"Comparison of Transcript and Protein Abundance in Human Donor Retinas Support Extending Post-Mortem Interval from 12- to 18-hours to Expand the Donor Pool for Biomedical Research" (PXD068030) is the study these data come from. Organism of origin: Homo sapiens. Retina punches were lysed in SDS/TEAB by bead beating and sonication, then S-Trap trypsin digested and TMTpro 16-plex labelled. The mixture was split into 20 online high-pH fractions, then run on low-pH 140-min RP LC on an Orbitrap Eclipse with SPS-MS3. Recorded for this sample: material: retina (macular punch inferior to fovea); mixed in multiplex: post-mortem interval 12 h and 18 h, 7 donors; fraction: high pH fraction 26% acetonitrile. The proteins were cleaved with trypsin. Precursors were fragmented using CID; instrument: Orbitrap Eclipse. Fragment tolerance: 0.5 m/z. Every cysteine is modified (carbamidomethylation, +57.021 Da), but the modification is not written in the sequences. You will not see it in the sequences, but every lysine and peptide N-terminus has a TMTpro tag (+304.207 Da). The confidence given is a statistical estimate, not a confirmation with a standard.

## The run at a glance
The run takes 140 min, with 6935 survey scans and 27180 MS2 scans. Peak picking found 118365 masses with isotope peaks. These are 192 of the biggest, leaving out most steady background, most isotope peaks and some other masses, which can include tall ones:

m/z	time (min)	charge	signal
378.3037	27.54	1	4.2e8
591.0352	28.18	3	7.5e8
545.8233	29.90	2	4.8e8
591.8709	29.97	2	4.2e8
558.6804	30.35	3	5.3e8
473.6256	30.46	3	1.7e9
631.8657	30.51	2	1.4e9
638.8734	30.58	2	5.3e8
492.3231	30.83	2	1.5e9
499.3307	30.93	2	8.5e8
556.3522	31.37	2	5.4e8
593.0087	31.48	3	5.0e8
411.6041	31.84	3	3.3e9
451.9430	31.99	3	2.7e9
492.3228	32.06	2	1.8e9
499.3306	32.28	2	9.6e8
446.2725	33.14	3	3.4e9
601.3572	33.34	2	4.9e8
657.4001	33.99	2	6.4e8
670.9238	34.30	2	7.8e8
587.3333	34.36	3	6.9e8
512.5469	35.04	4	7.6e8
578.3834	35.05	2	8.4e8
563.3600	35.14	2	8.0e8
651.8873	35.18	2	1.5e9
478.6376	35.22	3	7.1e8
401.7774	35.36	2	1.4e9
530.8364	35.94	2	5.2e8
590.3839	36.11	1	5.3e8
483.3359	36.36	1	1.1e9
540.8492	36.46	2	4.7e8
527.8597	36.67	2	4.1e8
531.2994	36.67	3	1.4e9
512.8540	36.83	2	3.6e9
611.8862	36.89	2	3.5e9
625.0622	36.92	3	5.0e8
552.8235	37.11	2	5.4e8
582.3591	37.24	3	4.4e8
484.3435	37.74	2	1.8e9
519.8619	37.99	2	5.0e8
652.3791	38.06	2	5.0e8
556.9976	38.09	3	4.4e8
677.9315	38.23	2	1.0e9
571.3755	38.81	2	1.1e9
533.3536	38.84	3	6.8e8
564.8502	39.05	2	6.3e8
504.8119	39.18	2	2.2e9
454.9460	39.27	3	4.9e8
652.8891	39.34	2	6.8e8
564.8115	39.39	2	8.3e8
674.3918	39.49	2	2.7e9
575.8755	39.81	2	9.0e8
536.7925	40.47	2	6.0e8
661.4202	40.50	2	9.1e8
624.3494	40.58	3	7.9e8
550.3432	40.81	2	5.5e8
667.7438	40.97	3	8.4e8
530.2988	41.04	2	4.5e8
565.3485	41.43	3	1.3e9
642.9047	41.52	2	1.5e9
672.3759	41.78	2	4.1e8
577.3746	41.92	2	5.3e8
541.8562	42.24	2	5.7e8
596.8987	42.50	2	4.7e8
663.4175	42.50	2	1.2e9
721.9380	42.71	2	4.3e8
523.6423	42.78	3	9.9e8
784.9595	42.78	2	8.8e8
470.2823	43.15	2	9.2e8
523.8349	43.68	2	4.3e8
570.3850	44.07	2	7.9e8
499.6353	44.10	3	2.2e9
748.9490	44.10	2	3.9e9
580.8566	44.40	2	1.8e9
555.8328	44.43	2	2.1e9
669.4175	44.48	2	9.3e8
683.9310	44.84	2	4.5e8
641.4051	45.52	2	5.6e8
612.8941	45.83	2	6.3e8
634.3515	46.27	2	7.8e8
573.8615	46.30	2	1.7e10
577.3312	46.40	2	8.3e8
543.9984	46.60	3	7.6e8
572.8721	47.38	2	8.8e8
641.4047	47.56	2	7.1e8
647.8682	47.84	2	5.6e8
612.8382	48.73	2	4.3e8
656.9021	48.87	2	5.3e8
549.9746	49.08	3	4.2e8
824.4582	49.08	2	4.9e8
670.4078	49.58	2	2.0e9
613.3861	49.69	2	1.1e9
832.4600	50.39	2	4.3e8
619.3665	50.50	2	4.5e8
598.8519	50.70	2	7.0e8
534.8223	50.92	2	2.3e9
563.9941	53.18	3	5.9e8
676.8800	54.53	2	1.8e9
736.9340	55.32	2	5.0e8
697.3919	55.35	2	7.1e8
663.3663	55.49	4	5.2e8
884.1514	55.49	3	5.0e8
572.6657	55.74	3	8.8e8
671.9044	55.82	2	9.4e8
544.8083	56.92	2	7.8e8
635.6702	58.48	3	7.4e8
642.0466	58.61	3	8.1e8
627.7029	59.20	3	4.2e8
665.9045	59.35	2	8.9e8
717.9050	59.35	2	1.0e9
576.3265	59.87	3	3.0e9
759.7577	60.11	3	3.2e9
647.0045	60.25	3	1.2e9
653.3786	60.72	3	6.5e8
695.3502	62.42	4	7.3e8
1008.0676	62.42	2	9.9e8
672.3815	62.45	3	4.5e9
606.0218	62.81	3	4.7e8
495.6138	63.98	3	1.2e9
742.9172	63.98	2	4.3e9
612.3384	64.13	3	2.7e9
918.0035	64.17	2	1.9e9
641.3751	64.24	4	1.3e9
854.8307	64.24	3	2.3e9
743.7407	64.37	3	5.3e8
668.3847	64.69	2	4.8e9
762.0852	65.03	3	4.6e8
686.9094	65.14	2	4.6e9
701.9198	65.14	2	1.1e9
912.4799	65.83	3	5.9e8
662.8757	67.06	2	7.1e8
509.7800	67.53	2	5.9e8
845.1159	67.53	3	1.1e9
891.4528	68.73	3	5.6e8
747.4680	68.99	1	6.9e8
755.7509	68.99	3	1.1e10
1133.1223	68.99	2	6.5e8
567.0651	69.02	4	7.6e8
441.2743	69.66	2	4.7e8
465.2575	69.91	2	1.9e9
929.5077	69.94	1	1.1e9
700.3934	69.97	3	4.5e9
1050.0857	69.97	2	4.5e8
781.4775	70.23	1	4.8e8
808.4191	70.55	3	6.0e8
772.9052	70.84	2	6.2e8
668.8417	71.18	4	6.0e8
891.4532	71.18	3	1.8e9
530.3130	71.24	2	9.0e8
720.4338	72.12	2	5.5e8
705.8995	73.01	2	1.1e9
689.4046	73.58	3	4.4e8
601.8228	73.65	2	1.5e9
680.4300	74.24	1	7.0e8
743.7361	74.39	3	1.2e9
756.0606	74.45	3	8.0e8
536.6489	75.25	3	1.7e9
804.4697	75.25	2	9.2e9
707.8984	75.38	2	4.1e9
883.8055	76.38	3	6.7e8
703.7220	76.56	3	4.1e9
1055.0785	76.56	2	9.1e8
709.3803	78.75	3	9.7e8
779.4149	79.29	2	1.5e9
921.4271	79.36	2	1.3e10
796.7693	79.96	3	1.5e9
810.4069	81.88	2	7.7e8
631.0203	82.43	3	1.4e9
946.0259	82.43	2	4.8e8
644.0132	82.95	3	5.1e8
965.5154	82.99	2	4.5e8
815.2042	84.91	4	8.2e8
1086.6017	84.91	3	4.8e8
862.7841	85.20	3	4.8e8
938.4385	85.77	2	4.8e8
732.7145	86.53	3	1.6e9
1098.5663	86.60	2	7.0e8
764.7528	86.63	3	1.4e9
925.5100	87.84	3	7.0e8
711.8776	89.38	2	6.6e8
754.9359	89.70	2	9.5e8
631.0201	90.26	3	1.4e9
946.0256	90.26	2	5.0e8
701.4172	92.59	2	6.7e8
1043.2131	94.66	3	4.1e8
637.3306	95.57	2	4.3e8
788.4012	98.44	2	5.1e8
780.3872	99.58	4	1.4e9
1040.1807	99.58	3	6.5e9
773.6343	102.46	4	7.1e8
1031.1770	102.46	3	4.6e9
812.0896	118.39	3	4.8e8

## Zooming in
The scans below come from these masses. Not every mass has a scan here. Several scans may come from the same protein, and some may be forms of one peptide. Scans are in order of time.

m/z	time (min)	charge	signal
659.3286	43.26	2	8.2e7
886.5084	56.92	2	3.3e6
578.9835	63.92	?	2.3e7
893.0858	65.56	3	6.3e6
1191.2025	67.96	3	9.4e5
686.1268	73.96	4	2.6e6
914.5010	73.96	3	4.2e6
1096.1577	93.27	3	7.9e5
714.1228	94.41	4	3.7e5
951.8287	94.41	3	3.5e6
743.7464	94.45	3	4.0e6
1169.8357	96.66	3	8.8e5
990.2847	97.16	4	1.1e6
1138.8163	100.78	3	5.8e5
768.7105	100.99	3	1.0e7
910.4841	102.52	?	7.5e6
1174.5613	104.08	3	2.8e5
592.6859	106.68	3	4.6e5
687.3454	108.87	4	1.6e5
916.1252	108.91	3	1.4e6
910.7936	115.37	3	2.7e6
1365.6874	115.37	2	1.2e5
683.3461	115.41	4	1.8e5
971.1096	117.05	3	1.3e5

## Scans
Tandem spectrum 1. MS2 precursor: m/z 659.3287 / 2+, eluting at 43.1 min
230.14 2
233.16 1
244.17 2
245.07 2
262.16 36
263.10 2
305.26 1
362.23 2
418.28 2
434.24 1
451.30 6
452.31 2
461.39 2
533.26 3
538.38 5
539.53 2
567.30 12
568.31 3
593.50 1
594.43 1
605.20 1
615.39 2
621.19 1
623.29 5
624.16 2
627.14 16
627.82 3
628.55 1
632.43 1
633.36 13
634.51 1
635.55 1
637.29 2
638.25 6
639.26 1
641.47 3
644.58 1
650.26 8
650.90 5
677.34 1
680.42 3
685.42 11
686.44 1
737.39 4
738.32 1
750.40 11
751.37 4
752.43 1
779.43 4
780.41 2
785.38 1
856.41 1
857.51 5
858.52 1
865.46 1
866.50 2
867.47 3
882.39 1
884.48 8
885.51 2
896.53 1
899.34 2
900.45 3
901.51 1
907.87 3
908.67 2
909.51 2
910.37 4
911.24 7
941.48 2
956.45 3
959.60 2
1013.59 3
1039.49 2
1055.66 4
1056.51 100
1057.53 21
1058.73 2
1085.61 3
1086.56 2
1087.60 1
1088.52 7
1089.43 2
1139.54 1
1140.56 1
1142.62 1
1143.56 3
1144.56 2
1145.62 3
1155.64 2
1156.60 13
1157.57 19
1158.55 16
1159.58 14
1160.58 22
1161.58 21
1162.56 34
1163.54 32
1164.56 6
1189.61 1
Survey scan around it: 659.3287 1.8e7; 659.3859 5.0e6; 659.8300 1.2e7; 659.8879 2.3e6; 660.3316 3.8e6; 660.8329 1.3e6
Proposed peptides:
  GGNFGFGDSR (0.99)
Source protein: Heterogeneous nuclear ribonucleoproteins A2/B1 (HNRNPA2B1, P22626)
Peak assignments:
262.16 → y2
362.23 → b1
533.26 → b3
638.25 → y6
639.26 → y6 iso1
680.42 → b4
737.39 → b5
738.32 → b5 iso1
866.50 → b6-H2O
867.47 → b6-NH3
884.48 → b6
885.51 → b6 iso1
899.34 → y8
941.48 → b7
956.45 → y9
1039.49 → b8-NH3
1056.51 → b8
1057.53 → b8 iso1
1143.56 → b9
1144.56 → b9 iso1

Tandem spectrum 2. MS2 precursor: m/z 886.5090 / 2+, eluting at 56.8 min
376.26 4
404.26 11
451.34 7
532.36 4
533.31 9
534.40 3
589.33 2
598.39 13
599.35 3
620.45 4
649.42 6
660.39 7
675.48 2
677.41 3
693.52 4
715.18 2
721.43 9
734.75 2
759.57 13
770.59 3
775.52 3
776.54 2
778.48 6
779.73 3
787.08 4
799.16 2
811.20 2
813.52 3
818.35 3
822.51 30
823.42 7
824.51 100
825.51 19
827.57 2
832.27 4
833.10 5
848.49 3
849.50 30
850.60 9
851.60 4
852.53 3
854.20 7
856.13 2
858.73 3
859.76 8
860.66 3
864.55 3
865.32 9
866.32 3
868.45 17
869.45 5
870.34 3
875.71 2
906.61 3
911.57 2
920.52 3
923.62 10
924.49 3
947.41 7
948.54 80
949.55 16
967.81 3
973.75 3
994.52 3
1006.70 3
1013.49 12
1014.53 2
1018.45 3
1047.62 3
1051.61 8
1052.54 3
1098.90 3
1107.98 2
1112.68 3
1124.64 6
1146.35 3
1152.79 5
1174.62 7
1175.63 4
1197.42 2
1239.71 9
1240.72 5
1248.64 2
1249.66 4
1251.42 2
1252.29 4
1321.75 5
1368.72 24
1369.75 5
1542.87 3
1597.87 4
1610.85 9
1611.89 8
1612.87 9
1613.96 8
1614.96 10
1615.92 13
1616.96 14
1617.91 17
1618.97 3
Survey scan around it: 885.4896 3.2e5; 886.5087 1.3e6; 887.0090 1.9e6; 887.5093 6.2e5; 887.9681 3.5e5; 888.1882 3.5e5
Proposed peptides:
  VESTGAVPEFK (0.99)
Source protein: Hydroxysteroid dehydrogenase-like protein 2 (HSDL2, Q6YN16)
Peak assignments:
376.26 → a1
404.26 → b1
451.34 → y1
533.31 → b2
534.40 → b2 iso1
598.39 → y2
599.35 → y2 iso1
721.43 → b4
778.48 → b5
824.51 → y4
825.51 → y4 iso1
849.50 → b6
850.60 → b6 iso1
906.61 → y5-NH3
920.52 → a7
923.62 → y5
924.49 → y5 iso1
948.54 → b7
949.55 → b7 iso1
994.52 → y6
1051.61 → y7
1052.54 → y7 iso1
1174.62 → b9
1175.63 → b9 iso1
1239.71 → y9
1240.72 → y9 iso1
1321.75 → b10
1368.72 → y10
1369.75 → y10 iso1

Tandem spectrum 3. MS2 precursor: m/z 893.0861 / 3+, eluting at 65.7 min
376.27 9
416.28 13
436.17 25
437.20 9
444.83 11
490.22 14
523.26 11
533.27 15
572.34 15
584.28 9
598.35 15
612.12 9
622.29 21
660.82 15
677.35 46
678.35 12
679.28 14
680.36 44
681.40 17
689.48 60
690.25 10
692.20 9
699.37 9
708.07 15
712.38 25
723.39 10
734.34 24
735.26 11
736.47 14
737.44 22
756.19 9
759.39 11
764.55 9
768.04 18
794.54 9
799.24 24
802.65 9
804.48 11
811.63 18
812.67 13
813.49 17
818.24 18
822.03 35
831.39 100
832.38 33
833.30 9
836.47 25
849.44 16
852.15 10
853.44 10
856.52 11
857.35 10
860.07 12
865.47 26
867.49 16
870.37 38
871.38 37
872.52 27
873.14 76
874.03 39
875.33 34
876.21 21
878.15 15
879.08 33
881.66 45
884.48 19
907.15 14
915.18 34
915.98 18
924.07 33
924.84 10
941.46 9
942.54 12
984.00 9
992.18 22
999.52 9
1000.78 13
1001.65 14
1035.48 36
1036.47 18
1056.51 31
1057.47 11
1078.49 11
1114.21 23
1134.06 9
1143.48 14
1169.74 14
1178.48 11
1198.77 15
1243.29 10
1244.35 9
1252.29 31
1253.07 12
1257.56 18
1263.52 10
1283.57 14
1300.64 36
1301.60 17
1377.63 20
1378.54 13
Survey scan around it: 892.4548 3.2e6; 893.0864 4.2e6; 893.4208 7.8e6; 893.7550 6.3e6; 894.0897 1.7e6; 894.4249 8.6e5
Against scan 1, the neutral mass is about 1359.59 Da heavier. The peaks in common include that scan's b3, b4, b5, b6, b7, b8 and b9.
Proposed peptides:
  GGNFGFGDSR(cit)GGGGNFGPGPGSNFR (0.90)
Source protein: Heterogeneous nuclear ribonucleoproteins A2/B1 (HNRNPA2B1, P22626)
Peak assignments:
436.17 → y3
437.20 → y3 iso1
444.83 → y9²⁺
523.26 → y4
533.27 → b3
660.82 → y14²⁺
677.35 → y6
678.35 → y6 iso1
679.28 → b11²⁺
680.36 → b4
681.40 → b4 iso1
689.48 → y15²⁺
708.07 → b12²⁺
734.34 → y7
735.26 → y7 iso1
736.47 → b13²⁺
737.44 → b5
768.04 → y16²⁺
811.63 → y17²⁺
822.03 → b15²⁺
831.39 → y8
832.38 → y8 iso1
870.37 → y9-H2O
884.48 → b6
924.07 → b17²⁺
941.46 → b7
999.52 → y21²⁺
1035.48 → y10
1036.47 → y10 iso1
1056.51 → b8
1057.47 → b8 iso1
1143.48 → b9
1178.48 → b23²⁺
1252.29 → b24²⁺
1263.52 → y13
1283.57 → b10-NH3
1300.64 → b10
1301.60 → b10 iso1
1377.63 → y15
1378.54 → y15 iso1

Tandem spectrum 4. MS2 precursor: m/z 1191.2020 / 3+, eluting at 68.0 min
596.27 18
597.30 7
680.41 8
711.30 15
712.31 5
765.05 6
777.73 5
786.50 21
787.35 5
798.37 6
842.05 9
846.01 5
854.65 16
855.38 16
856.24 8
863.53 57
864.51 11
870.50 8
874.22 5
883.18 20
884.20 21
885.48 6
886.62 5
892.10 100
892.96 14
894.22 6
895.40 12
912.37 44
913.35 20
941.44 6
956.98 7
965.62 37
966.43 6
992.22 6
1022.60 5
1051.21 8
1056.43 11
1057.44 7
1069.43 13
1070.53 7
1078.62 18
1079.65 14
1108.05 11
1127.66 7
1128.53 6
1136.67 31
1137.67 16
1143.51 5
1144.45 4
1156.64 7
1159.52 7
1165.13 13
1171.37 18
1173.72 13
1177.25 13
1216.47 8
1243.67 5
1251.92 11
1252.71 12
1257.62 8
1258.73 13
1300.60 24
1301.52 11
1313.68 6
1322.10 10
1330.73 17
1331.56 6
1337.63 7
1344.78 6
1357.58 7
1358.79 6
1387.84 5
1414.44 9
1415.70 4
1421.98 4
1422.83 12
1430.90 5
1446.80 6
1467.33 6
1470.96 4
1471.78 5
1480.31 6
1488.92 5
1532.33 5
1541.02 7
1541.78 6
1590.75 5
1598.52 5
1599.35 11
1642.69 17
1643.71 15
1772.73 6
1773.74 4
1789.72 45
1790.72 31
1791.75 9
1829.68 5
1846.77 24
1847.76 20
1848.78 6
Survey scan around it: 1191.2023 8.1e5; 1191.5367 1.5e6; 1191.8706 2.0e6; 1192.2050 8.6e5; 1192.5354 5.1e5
Proposed peptides:
  GGNFGFGDSRGGGGNFGPGPGSN(deam)FRGGSDGYGSGR isolated at M+1 (0.50)
  GGNFGFGDSRGGGGN(deam)FGPGPGSNFRGGSDGYGSGR isolated at M+1 (0.30)
  GGN(deam)FGFGDSRGGGGNFGPGPGSNFRGGSDGYGSGR isolated at M+1 (0.10)
Source protein: Heterogeneous nuclear ribonucleoproteins A2/B1 (HNRNPA2B1, P22626)
Peak assignments for the leading candidate:
596.27 → y6
597.30 → y6 iso1
680.41 → b4
711.30 → y7
712.31 → y7 iso1
786.50 → y16²⁺
798.37 → y8
855.38 → y9
856.24 → y9 iso1
863.53 → y18²⁺
892.10 → y19²⁺
895.40 → b16²⁺ or y10-NH3
912.37 → y10
913.35 → y10 iso1
941.44 → b7
965.62 → y20²⁺
1022.60 → y21²⁺
1056.43 → b8
1057.44 → b8 iso1
1108.05 → y24²⁺
1136.67 → y25²⁺
1143.51 → b9
1251.92 → b24²⁺
1430.90 → b28²⁺

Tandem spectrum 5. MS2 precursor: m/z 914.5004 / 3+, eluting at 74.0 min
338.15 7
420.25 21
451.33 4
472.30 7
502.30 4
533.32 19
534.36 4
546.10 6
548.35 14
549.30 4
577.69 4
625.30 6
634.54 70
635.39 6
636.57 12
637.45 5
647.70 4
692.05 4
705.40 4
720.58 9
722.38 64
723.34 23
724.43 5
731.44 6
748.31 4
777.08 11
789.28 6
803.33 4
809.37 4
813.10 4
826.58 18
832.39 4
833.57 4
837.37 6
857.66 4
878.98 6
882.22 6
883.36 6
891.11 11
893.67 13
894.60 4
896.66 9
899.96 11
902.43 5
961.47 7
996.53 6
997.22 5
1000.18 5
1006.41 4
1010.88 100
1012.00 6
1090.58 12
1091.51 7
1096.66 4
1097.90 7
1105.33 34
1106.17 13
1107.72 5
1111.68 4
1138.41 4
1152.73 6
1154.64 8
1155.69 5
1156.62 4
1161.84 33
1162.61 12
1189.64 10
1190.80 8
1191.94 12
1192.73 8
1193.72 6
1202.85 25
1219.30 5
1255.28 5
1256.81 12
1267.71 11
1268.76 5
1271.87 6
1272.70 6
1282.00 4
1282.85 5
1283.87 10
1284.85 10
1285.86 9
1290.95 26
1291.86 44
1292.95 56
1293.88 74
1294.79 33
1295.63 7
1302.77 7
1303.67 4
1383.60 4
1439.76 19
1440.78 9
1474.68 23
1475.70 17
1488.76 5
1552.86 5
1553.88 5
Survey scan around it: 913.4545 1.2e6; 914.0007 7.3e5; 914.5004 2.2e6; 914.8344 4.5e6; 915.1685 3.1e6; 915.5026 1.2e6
Proposed peptides:
  DIPTTEEVIGDLKPGTEYR (0.99)
Source protein: Pikachurin (EGFLAM, Q63HQ2)
Peak assignments:
338.15 → y2
420.25 → b1
533.32 → b2
534.36 → b2 iso1
625.30 → y5
634.54 → y8²⁺
692.05 → y9²⁺
720.58 → y10²⁺
722.38 → y6
723.34 → y6 iso1
731.44 → b4
777.08 → y11²⁺
826.58 → y12²⁺
832.39 → b5
891.11 → y13²⁺
961.47 → b6
1010.88 → b13²⁺
1090.58 → b7
1091.51 → b7 iso1
1105.33 → y17²⁺
1154.64 → y7
1155.69 → y7 iso1
1161.84 → y18²⁺
1189.64 → b8
1190.80 → b8 iso1
1202.85 → b17²⁺
1267.71 → y8
1268.76 → y8 iso1
1302.77 → b9
1303.67 → b9 iso1
1439.76 → y10
1440.78 → y10 iso1
1474.68 → b11
1475.70 → b11 iso1
1552.86 → y11
1553.88 → y11 iso1

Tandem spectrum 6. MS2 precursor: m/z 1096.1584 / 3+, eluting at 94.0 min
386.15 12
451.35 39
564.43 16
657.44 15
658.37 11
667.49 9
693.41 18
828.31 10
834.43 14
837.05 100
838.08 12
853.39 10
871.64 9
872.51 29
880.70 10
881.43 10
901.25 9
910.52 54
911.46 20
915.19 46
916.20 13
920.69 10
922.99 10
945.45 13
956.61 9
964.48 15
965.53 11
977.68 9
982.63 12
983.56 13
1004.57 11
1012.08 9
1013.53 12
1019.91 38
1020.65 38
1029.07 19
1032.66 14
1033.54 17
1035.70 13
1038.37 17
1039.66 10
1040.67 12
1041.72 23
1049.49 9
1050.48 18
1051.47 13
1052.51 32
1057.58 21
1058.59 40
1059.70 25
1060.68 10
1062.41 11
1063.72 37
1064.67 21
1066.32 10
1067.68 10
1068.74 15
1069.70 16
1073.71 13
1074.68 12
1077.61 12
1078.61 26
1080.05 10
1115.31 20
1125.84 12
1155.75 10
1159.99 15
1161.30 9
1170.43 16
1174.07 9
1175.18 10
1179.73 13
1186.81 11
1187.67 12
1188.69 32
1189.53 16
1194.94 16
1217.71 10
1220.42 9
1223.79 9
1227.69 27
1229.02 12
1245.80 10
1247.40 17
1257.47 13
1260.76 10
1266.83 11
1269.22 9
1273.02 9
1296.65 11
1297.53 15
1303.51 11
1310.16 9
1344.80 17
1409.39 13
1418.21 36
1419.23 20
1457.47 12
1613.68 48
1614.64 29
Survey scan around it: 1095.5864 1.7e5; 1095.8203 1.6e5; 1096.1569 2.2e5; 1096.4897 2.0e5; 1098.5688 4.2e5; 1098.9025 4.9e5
Proposed peptides: no confident match

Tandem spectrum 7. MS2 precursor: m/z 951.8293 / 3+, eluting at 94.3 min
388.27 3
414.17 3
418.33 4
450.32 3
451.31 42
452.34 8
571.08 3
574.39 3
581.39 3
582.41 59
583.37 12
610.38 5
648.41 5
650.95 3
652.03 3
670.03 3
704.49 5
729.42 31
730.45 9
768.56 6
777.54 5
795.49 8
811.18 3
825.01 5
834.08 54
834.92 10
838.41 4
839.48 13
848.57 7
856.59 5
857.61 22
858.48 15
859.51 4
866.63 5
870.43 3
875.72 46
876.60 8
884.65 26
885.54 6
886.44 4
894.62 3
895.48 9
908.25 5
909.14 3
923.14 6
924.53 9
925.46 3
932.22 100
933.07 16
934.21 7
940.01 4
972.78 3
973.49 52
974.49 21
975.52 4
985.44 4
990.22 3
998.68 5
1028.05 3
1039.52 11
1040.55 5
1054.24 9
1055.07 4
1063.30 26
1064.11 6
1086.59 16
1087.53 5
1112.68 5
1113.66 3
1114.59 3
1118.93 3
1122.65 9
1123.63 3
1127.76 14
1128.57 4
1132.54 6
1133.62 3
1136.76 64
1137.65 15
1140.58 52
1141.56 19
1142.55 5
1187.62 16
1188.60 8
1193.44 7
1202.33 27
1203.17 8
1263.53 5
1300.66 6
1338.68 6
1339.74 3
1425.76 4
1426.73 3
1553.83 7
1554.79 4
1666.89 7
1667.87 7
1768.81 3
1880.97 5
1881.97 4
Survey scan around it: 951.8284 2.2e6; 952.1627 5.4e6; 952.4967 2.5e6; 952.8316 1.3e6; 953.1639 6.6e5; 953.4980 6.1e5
Proposed peptides:
  LTEFEDTPTSQLTIDEFMK (0.99)
Source protein: Transcription factor IIIB 90 kDa subunit (BRF1, Q92994)
Peak assignments:
418.33 → b1
451.31 → y1
452.34 → y1 iso1
582.41 → y2
583.37 → y2 iso1
648.41 → b3
650.95 → y8²⁺
670.03 → b9²⁺
729.42 → y3
730.45 → y3 iso1
795.49 → b4
834.08 → b12²⁺
857.61 → y12²⁺
858.48 → y4
859.51 → y4 iso1
875.72 → b13-H2O²⁺
884.65 → b13²⁺
924.53 → b5
925.46 → b5 iso1
932.22 → b14-H2O²⁺
973.49 → y5
974.49 → y5 iso1
998.68 → b15²⁺
1039.52 → b6
1040.55 → b6 iso1
1054.24 → b16-H2O²⁺
1063.30 → b16²⁺
1086.59 → y6
1087.53 → y6 iso1
1122.65 → b7-H2O
1123.63 → b7-H2O iso1
1127.76 → b17-H2O²⁺
1136.76 → b17²⁺
1140.58 → b7
1141.56 → b7 iso1
1187.62 → y7
1188.60 → y7 iso1
1202.33 → b18²⁺
1300.66 → y8
1338.68 → b9
1339.74 → b9 iso1
1425.76 → b10
1426.73 → b10 iso1
1553.83 → b11
1554.79 → b11 iso1
1666.89 → b12
1667.87 → b12 iso1
1880.97 → b14
1881.97 → b14 iso1

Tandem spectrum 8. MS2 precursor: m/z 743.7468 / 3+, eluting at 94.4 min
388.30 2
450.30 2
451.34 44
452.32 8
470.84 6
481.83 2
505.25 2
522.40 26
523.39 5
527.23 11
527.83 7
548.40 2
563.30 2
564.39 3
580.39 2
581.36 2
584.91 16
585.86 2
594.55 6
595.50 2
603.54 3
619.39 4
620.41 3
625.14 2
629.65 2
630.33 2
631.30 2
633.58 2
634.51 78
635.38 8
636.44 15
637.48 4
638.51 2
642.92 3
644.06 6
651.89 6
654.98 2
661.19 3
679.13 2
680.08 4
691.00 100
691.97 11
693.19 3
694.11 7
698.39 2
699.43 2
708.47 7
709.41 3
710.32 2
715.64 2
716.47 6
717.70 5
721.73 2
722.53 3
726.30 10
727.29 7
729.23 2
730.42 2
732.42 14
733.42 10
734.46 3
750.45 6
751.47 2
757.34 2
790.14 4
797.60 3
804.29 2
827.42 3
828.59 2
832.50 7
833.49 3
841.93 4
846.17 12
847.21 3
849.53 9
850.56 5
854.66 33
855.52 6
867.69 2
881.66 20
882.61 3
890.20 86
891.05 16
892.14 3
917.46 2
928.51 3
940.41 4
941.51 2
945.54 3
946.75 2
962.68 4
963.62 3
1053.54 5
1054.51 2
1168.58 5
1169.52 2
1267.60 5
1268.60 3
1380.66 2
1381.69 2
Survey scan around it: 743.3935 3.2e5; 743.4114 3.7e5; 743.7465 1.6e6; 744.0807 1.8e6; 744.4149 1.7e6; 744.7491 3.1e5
Proposed peptides:
  DDYELIDVLVNNAK (0.99)
Source protein: Superkiller complex protein 3 (SKIC3, Q6PGP7)
Peak assignments:
451.34 → y1
452.32 → y1 iso1
522.40 → y2
523.39 → y2 iso1
527.23 → b6²⁺
584.91 → b7²⁺
634.51 → b8²⁺
636.44 → y3
637.48 → y3 iso1
691.00 → b9²⁺
698.39 → b3
732.42 → y4-H2O
750.45 → y4
751.47 → y4 iso1
827.42 → b4
849.53 → y5
850.56 → y5 iso1
854.66 → b12²⁺
890.20 → b13²⁺
940.41 → b5
941.51 → b5 iso1
962.68 → y6
963.62 → y6 iso1
1053.54 → b6
1054.51 → b6 iso1
1168.58 → b7
1169.52 → b7 iso1
1267.60 → b8
1268.60 → b8 iso1
1380.66 → b9
1381.69 → b9 iso1

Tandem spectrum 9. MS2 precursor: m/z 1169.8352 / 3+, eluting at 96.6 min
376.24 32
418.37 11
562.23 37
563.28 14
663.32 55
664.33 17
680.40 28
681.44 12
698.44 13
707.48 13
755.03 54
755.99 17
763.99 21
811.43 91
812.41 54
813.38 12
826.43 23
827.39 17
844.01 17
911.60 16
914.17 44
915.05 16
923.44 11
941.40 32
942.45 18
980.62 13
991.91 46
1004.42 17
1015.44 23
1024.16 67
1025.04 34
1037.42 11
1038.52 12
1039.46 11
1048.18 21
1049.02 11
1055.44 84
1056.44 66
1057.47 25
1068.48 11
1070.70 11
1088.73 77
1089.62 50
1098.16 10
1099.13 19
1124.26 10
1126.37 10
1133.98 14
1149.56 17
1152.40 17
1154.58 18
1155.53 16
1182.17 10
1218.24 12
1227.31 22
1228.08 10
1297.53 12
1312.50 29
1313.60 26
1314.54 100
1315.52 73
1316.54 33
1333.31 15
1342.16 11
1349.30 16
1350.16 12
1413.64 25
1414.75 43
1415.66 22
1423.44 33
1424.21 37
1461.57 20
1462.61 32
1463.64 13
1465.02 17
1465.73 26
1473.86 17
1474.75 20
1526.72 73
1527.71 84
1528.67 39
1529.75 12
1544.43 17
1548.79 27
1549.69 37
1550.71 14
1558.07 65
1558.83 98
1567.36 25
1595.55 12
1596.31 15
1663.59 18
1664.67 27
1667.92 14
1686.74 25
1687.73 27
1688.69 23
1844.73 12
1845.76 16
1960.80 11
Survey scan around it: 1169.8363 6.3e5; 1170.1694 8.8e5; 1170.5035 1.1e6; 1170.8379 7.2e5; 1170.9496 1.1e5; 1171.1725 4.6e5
Proposed peptides:
  LFDMPCDETLCSADSFCVNDYTWGGSR (0.99)
Source protein: Pikachurin (EGFLAM, Q63HQ2)
Peak assignments:
376.24 → y4
418.37 → b1
562.23 → y5
563.28 → y5 iso1
663.32 → y6
664.33 → y6 iso1
680.40 → b3
681.44 → b3 iso1
811.43 → b4
812.41 → b4 iso1
826.43 → y7
911.60 → y16²⁺
914.17 → b13-H2O²⁺
941.40 → y8
942.45 → y8 iso1
980.62 → b14²⁺
1024.16 → b15²⁺
1037.42 → y9-H2O
1048.18 → y18²⁺
1055.44 → y9
1056.44 → y9 iso1
1068.48 → b6
1088.73 → b16-H2O²⁺
1154.58 → y10
1155.53 → y10 iso1
1218.24 → b18-H2O²⁺
1227.31 → b18²⁺
1297.53 → y11-NH3
1312.50 → b8
1313.60 → b8 iso1
1314.54 → y11
1315.52 → y11 iso1
1349.30 → y23²⁺
1413.64 → b9
1414.75 → y24²⁺
1423.44 → b21²⁺
1461.57 → y12
1473.86 → b22²⁺
1526.72 → b10
1527.71 → b10 iso1
1548.79 → y13
1663.59 → y14
1686.74 → b11
1687.73 → b11 iso1
1844.73 → b13
1845.76 → b13 iso1

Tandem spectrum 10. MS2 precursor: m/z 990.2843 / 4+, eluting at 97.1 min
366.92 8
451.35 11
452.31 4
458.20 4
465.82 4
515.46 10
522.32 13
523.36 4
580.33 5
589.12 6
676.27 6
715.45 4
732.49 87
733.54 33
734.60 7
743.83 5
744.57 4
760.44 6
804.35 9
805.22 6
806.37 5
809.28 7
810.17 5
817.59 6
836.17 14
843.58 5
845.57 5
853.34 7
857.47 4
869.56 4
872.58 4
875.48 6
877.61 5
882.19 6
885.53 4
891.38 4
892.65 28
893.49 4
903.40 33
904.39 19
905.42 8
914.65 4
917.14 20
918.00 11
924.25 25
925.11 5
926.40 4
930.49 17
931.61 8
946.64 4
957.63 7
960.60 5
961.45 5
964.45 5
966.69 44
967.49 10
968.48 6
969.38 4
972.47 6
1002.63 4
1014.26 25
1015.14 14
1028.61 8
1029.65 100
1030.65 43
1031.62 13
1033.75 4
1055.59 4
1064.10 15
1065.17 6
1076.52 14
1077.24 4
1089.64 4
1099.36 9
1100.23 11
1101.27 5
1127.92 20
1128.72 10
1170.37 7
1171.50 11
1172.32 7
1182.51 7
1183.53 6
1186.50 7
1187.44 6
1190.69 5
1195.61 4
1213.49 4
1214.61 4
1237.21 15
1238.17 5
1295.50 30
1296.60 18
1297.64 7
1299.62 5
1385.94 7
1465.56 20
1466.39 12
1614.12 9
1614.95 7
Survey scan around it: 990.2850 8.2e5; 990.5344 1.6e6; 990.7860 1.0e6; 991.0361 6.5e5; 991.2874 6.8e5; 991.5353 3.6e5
Proposed peptides:
  IQDVGLVPM(ox)GGVMSGAVPAAAAQEAVEEDIPIAK (0.65)
  IQDVGLVPMGGVM(ox)SGAVPAAAAQEAVEEDIPIAK (0.25)
Source protein: Large ribosomal subunit protein bL12m (MRPL12, P52815)
Peak assignments for the leading candidate:
366.92 → y4²⁺
451.35 → y1
452.31 → y1 iso1
515.46 → b7²⁺
522.32 → y2
523.36 → y2 iso1
715.45 → y4-NH3
732.49 → y4
733.54 → y4 iso1
760.44 → b4
817.59 → b5
845.57 → y5
917.14 → b16²⁺
930.49 → b6
931.61 → b6 iso1
960.60 → y6
966.69 → b17²⁺
1014.26 → y17²⁺
1029.65 → b7
1030.65 → b7 iso1
1089.64 → y7
1099.36 → y19²⁺
1127.92 → y20²⁺
1171.50 → y21²⁺
1465.56 → y27²⁺
1614.12 → b30²⁺

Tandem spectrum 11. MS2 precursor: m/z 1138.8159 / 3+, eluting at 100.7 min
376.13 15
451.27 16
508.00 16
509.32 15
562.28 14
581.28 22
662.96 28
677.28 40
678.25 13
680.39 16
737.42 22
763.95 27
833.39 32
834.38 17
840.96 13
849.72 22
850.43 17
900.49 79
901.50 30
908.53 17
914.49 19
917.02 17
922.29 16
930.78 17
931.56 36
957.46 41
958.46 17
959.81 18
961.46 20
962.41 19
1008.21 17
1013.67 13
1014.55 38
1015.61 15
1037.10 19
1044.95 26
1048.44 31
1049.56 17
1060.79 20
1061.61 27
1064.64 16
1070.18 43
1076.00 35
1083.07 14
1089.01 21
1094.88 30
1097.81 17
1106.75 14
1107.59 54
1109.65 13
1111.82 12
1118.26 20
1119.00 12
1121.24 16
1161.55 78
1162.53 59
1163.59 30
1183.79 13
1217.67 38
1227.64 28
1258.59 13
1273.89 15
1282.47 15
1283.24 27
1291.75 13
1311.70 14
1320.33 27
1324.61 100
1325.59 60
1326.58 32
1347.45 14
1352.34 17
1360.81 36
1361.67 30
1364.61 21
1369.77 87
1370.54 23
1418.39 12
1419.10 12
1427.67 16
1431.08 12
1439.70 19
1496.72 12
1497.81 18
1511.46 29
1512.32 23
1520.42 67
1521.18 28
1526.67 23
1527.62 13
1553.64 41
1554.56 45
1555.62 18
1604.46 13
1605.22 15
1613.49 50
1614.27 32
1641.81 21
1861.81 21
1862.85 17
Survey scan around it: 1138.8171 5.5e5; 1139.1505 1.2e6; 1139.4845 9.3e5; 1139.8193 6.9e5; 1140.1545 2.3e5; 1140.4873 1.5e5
Proposed peptides:
  GFGGGGYGGFYNSDGYGGNYN(deam)SQGVDWWGN (0.45)
  GFGGGGYGGFYN(deam)SDGYGGNYNSQGVDWWGN (0.40)
Source protein: ATP-dependent RNA helicase DDX3X (DDX3X, O00571) (or a close relative)
Peak assignments for the leading candidate:
376.13 → y3
509.32 → b2
562.28 → y4
677.28 → y5
678.25 → y5 iso1
680.39 → b5
737.42 → b6
833.39 → y7
834.38 → y7 iso1
849.72 → b15²⁺
900.49 → b7
901.50 → b7 iso1
957.46 → b8
958.46 → b8 iso1
961.46 → y8
1014.55 → b9
1015.61 → b9 iso1
1044.95 → b19²⁺
1048.44 → y9
1049.56 → y9 iso1
1161.55 → b10
1162.53 → b10 iso1
1227.64 → b22²⁺
1291.75 → b23²⁺
1320.33 → b24²⁺
1324.61 → b11
1325.59 → b11 iso1
1326.58 → y11
1360.81 → b25-H2O²⁺
1369.77 → b25²⁺
1520.42 → b27²⁺
1554.56 → y14
1555.62 → y14 iso1
1613.49 → b28²⁺
1641.81 → b29²⁺

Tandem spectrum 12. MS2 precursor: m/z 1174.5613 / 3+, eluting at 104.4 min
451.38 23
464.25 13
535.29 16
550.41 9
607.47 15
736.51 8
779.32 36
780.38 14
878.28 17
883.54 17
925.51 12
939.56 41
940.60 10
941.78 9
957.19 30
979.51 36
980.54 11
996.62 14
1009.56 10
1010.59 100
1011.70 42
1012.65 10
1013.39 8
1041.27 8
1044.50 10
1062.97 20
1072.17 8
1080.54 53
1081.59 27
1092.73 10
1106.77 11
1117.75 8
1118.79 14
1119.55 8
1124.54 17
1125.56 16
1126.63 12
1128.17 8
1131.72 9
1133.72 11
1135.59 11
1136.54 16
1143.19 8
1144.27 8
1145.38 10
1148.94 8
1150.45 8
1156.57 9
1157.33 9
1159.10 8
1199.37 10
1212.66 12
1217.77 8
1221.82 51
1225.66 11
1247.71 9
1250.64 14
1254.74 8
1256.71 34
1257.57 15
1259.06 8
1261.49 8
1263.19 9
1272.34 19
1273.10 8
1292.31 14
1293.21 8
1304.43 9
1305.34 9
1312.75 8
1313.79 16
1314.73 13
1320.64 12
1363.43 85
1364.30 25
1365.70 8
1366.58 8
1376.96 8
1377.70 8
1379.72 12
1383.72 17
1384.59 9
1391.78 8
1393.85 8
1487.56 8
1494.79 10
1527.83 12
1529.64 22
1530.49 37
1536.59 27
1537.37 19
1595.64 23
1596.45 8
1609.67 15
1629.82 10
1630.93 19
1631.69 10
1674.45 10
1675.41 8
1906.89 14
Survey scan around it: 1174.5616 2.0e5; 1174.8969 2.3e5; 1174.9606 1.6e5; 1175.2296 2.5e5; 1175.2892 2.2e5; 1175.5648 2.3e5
Proposed peptides:
  FYFYAQTSAGSGSQITEEAVTTVDEAMASR (0.99)
Source protein: Isoform 3 of Neuronal cell adhesion molecule (NRCAM, Q92823-3) (or a close relative)
Peak assignments:
464.25 → y4
535.29 → y5
779.32 → y7
780.38 → y7 iso1
878.28 → y8
925.51 → b4
957.19 → b15²⁺
979.51 → y9
980.54 → y9 iso1
996.62 → b5
1072.17 → b17²⁺
1080.54 → y10
1081.59 → y10 iso1
1124.54 → b6
1136.54 → b18²⁺
1148.94 → y23²⁺
1212.66 → b20-H2O²⁺
1221.82 → b20²⁺
1225.66 → b7
1250.64 → y12
1272.34 → b21²⁺
1312.75 → b8
1313.79 → b22-H2O²⁺
1363.43 → b23-H2O²⁺
1365.70 → b9-H2O
1379.72 → y13
1383.72 → b9
1384.59 → b9 iso1
1527.83 → b11
1529.64 → b26²⁺
1609.67 → y15
1630.93 → b28²⁺
1674.45 → b29²⁺

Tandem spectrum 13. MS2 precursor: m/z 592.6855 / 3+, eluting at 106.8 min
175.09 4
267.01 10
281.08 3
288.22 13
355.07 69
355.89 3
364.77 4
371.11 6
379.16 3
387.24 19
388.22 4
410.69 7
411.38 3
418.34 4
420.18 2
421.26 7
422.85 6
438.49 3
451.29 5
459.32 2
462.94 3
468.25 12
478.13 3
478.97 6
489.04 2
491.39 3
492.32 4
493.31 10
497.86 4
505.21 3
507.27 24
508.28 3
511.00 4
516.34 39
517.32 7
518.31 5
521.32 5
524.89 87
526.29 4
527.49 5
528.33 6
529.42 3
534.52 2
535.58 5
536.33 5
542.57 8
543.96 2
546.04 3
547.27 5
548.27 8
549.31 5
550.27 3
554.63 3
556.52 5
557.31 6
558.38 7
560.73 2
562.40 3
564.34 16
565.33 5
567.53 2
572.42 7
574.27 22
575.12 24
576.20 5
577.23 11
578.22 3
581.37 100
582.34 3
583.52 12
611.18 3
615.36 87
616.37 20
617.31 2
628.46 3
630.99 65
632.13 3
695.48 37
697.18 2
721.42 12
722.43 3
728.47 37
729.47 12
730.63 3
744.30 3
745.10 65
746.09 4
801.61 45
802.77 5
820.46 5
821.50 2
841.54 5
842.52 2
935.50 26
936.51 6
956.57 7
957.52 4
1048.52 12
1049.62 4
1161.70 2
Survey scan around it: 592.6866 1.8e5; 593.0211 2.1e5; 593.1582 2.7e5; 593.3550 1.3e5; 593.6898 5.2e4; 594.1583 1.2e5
Proposed peptides:
  LSTDVDLIVEVLR (0.99)
Source protein: La-related protein 4B (LARP4B, Q92615)
Peak assignments:
175.09 → y1
288.22 → y2
364.77 → y6²⁺
387.24 → y3
388.22 → y3 iso1
418.34 → b1
421.26 → y7²⁺
468.25 → b6²⁺
516.34 → y4
517.32 → y4 iso1
524.89 → b7²⁺
528.33 → y9²⁺
581.37 → b8²⁺
615.36 → y5
616.37 → y5 iso1
630.99 → b9²⁺
695.48 → b10²⁺
721.42 → b4
722.43 → b4 iso1
728.47 → y6
729.47 → y6 iso1
745.10 → b11²⁺
801.61 → b12²⁺
820.46 → b5
821.50 → b5 iso1
841.54 → y7
842.52 → y7 iso1
935.50 → b6
936.51 → b6 iso1
956.57 → y8
957.52 → y8 iso1
1048.52 → b7
1049.62 → b7 iso1
1161.70 → b8

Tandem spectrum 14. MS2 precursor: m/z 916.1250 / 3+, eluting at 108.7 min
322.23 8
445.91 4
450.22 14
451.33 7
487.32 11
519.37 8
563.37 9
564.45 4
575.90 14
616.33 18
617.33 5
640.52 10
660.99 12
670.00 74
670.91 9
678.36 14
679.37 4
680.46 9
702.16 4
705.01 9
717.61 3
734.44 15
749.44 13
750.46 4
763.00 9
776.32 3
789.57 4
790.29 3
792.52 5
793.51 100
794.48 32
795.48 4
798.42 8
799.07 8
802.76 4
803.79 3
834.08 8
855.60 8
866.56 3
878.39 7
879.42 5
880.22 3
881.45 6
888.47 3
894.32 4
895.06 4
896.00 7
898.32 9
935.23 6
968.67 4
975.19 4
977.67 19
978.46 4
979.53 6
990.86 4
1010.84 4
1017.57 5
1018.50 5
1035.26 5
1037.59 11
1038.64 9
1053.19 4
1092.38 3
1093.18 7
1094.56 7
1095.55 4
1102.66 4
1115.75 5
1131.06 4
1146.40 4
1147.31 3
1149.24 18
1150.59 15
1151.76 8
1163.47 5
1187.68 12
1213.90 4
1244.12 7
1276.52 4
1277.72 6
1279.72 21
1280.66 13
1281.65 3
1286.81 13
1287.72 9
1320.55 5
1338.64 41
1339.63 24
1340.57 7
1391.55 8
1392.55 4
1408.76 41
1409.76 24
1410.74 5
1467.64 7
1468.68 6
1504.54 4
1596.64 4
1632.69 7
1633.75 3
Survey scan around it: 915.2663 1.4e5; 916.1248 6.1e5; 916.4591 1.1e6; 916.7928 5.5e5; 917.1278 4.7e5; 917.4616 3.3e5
Proposed peptides:
  DFLLPFLEEPM(ox)DTEADLQFR (0.90)
  DFLLPFLEEP(ox)MDTEADLQFR (0.05)
Source protein: 26S proteasome non-ATPase regulatory subunit 3 (PSMD3, O43242)
Peak assignments for the leading candidate:
322.23 → y2
450.22 → y3
563.37 → y4
564.45 → y4 iso1
575.90 → b7²⁺
640.52 → b8²⁺
660.99 → y11-H2O²⁺
670.00 → y11²⁺
678.36 → y5
679.37 → y5 iso1
680.46 → b3
705.01 → b9²⁺
734.44 → y12²⁺
749.44 → y6
750.46 → y6 iso1
793.51 → b4
794.48 → b4 iso1
799.07 → y13²⁺
855.60 → y14²⁺
878.39 → y7
977.67 → y16²⁺
979.53 → y8
1037.59 → b6
1038.64 → b6 iso1
1094.56 → y9
1095.55 → y9 iso1
1149.24 → b17²⁺
1150.59 → b7
1151.76 → b7 iso1
1279.72 → b8
1280.66 → b8 iso1
1286.81 → b19²⁺
1320.55 → y11-H2O
1338.64 → y11
1339.63 → y11 iso1
1408.76 → b9
1409.76 → b9 iso1
1467.64 → y12
1468.68 → y12 iso1
1596.64 → y13

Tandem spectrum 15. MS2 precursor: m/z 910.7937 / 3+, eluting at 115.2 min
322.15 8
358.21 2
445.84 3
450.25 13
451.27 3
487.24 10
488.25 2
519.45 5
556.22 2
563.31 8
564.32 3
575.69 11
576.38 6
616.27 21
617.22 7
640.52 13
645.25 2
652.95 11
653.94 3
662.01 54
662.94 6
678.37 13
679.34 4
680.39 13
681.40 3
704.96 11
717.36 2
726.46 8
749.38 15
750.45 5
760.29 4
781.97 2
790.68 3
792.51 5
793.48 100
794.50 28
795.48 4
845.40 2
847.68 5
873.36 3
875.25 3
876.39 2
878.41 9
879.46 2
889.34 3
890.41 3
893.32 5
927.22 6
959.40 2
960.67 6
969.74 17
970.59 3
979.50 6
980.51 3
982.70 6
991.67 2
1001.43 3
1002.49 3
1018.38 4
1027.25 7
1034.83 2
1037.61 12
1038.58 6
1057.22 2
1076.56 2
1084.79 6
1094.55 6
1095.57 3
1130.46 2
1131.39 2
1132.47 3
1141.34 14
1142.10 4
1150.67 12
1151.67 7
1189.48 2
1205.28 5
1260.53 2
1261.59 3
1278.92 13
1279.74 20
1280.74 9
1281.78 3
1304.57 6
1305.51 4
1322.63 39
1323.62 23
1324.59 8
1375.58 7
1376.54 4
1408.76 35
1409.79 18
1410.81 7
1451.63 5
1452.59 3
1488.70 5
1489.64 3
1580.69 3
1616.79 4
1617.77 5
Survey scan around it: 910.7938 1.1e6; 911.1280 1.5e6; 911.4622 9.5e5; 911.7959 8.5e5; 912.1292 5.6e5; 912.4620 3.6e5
Against scan 14, this peptide measures about 15.99 Da lighter. Shared peaks include scan 14's y2, y3, y4, y5, y6, y7, y8 and y9. Moved by the same mass, divided by the ion's charge: that scan's b17²⁺ to 1141.34, b19²⁺ to 1278.92, y11 to 1322.63, y11²⁺ to 662.01, y12 to 1451.63.
Proposed peptides:
  DFLLPFLEEPMDTEADLQFR (0.99)
Source protein: 26S proteasome non-ATPase regulatory subunit 3 (PSMD3, O43242)
Peak assignments:
322.15 → y2
450.25 → y3
451.27 → y3 iso1
563.31 → y4
564.32 → y4 iso1
640.52 → b8²⁺
652.95 → y11-H2O²⁺
662.01 → y11²⁺
678.37 → y5
679.34 → y5 iso1
680.39 → b3
681.40 → b3 iso1
704.96 → b9²⁺
726.46 → y12²⁺
749.38 → y6
750.45 → y6 iso1
793.48 → b4
794.50 → b4 iso1
878.41 → y7
879.46 → y7 iso1
969.74 → y16²⁺
979.50 → y8
980.51 → y8 iso1
1037.61 → b6
1038.58 → b6 iso1
1094.55 → y9
1095.57 → y9 iso1
1141.34 → b17²⁺
1150.67 → b7
1151.67 → b7 iso1
1278.92 → b19²⁺
1279.74 → b8
1280.74 → b8 iso1
1304.57 → y11-H2O
1305.51 → y11-H2O iso1
1322.63 → y11
1323.62 → y11 iso1
1408.76 → b9
1409.79 → b9 iso1
1451.63 → y12
1452.59 → y12 iso1
1580.69 → y13

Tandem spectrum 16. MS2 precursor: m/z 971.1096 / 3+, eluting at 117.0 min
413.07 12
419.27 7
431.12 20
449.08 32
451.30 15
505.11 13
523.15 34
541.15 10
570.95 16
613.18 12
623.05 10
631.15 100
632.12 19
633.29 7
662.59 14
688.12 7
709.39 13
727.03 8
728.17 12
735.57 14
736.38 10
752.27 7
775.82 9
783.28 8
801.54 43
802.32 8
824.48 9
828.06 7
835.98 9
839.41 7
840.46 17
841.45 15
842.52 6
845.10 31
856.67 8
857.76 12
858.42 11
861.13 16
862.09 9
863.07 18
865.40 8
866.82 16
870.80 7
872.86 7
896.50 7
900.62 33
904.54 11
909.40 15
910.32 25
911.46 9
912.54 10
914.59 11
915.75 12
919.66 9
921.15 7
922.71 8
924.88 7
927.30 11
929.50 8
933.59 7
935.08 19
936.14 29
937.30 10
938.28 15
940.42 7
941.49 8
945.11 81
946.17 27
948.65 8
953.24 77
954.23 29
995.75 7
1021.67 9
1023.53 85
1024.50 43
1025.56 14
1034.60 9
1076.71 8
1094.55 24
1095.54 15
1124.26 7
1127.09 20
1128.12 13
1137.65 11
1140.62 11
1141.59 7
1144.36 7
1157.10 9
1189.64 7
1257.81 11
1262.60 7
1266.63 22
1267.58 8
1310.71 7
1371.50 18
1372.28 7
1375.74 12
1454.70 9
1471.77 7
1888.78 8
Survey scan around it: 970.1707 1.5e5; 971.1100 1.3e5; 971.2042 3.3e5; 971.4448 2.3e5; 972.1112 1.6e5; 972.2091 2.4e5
Proposed peptides:
  NPTDEYLEGMM(ox)SEAPGPINFTMF (0.60)
  NPTDEYLEGM(ox)MSEAPGPINFTMF (0.30)
Source protein: Myosin regulatory light polypeptide 9 (MYL9, P24844)
Peak assignments for the leading candidate:
419.27 → b1
801.54 → b11²⁺
835.98 → b12-H2O²⁺
845.10 → b12²⁺
900.62 → b13-H2O²⁺
909.40 → b13²⁺ or y8-NH3
936.14 → b14-H2O²⁺
945.11 → b14²⁺
1023.53 → y9
1094.55 → y10
1095.54 → y10 iso1
1127.09 → b18²⁺
1137.65 → b7
1189.64 → y21-H2O²⁺
1257.81 → b20²⁺
1266.63 → b8
1267.58 → b8 iso1
1310.71 → y12
1454.70 → b10
1888.78 → b14

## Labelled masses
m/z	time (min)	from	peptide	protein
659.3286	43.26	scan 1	GGNFGFGDSR	HNRNPA2B1
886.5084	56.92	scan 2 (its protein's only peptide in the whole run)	VESTGAVPEFK	HSDL2 (rests on one peptide)
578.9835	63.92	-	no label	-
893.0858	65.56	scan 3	GGNFGFGDSR(cit)GGGGNFGPGPGSNFR	HNRNPA2B1
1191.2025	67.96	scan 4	GGNFGFGDSRGGGGNFGPGPGSN(deam)FRGGSDGYGSGR isolated at M+1 (uncertain)	HNRNPA2B1
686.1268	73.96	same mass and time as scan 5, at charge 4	DIPTTEEVIGDLKPGTEYR	EGFLAM
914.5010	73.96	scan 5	DIPTTEEVIGDLKPGTEYR	EGFLAM
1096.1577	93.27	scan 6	no label	-
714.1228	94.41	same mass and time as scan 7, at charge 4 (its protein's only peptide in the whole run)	LTEFEDTPTSQLTIDEFMK	BRF1 (rests on one peptide)
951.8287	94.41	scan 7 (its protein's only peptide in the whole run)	LTEFEDTPTSQLTIDEFMK	BRF1 (rests on one peptide)
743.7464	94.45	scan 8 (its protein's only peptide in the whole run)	DDYELIDVLVNNAK	SKIC3 (rests on one peptide)
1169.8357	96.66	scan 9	LFDMPCDETLCSADSFCVNDYTWGGSR	EGFLAM
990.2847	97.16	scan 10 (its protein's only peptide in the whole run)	IQDVGLVPM(ox)GGVMSGAVPAAAAQEAVEEDIPIAK (site uncertain)	MRPL12 (rests on one peptide)
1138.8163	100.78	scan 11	GFGGGGYGGFYNSDGYGGNYN(deam)SQGVDWWGN (site uncertain)	DDX3X (or a close relative)
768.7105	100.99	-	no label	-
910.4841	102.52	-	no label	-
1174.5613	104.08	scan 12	FYFYAQTSAGSGSQITEEAVTTVDEAMASR	NRCAM (or a close relative)
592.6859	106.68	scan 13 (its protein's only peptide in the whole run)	LSTDVDLIVEVLR	LARP4B (rests on one peptide)
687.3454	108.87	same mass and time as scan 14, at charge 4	DFLLPFLEEPM(ox)DTEADLQFR (site uncertain)	PSMD3
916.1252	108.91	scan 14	DFLLPFLEEPM(ox)DTEADLQFR (site uncertain)	PSMD3
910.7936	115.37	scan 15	DFLLPFLEEPMDTEADLQFR	PSMD3
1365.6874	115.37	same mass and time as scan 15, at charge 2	DFLLPFLEEPMDTEADLQFR	PSMD3
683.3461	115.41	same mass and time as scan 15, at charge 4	DFLLPFLEEPMDTEADLQFR	PSMD3
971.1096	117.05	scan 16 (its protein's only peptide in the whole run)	NPTDEYLEGMM(ox)SEAPGPINFTMF (site uncertain)	MYL9 (rests on one peptide)

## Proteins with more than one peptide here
- Scans 1, 3 and 4: 3 peptides of Heterogeneous nuclear ribonucleoproteins A2/B1 (HNRNPA2B1, P22626). These scans cover residues 204-238 of its 353 residues.
- Scans 5 and 9: 2 peptides of Pikachurin (EGFLAM, Q63HQ2). These scans cover residues 93-111 and 342-368 of its 1017 residues.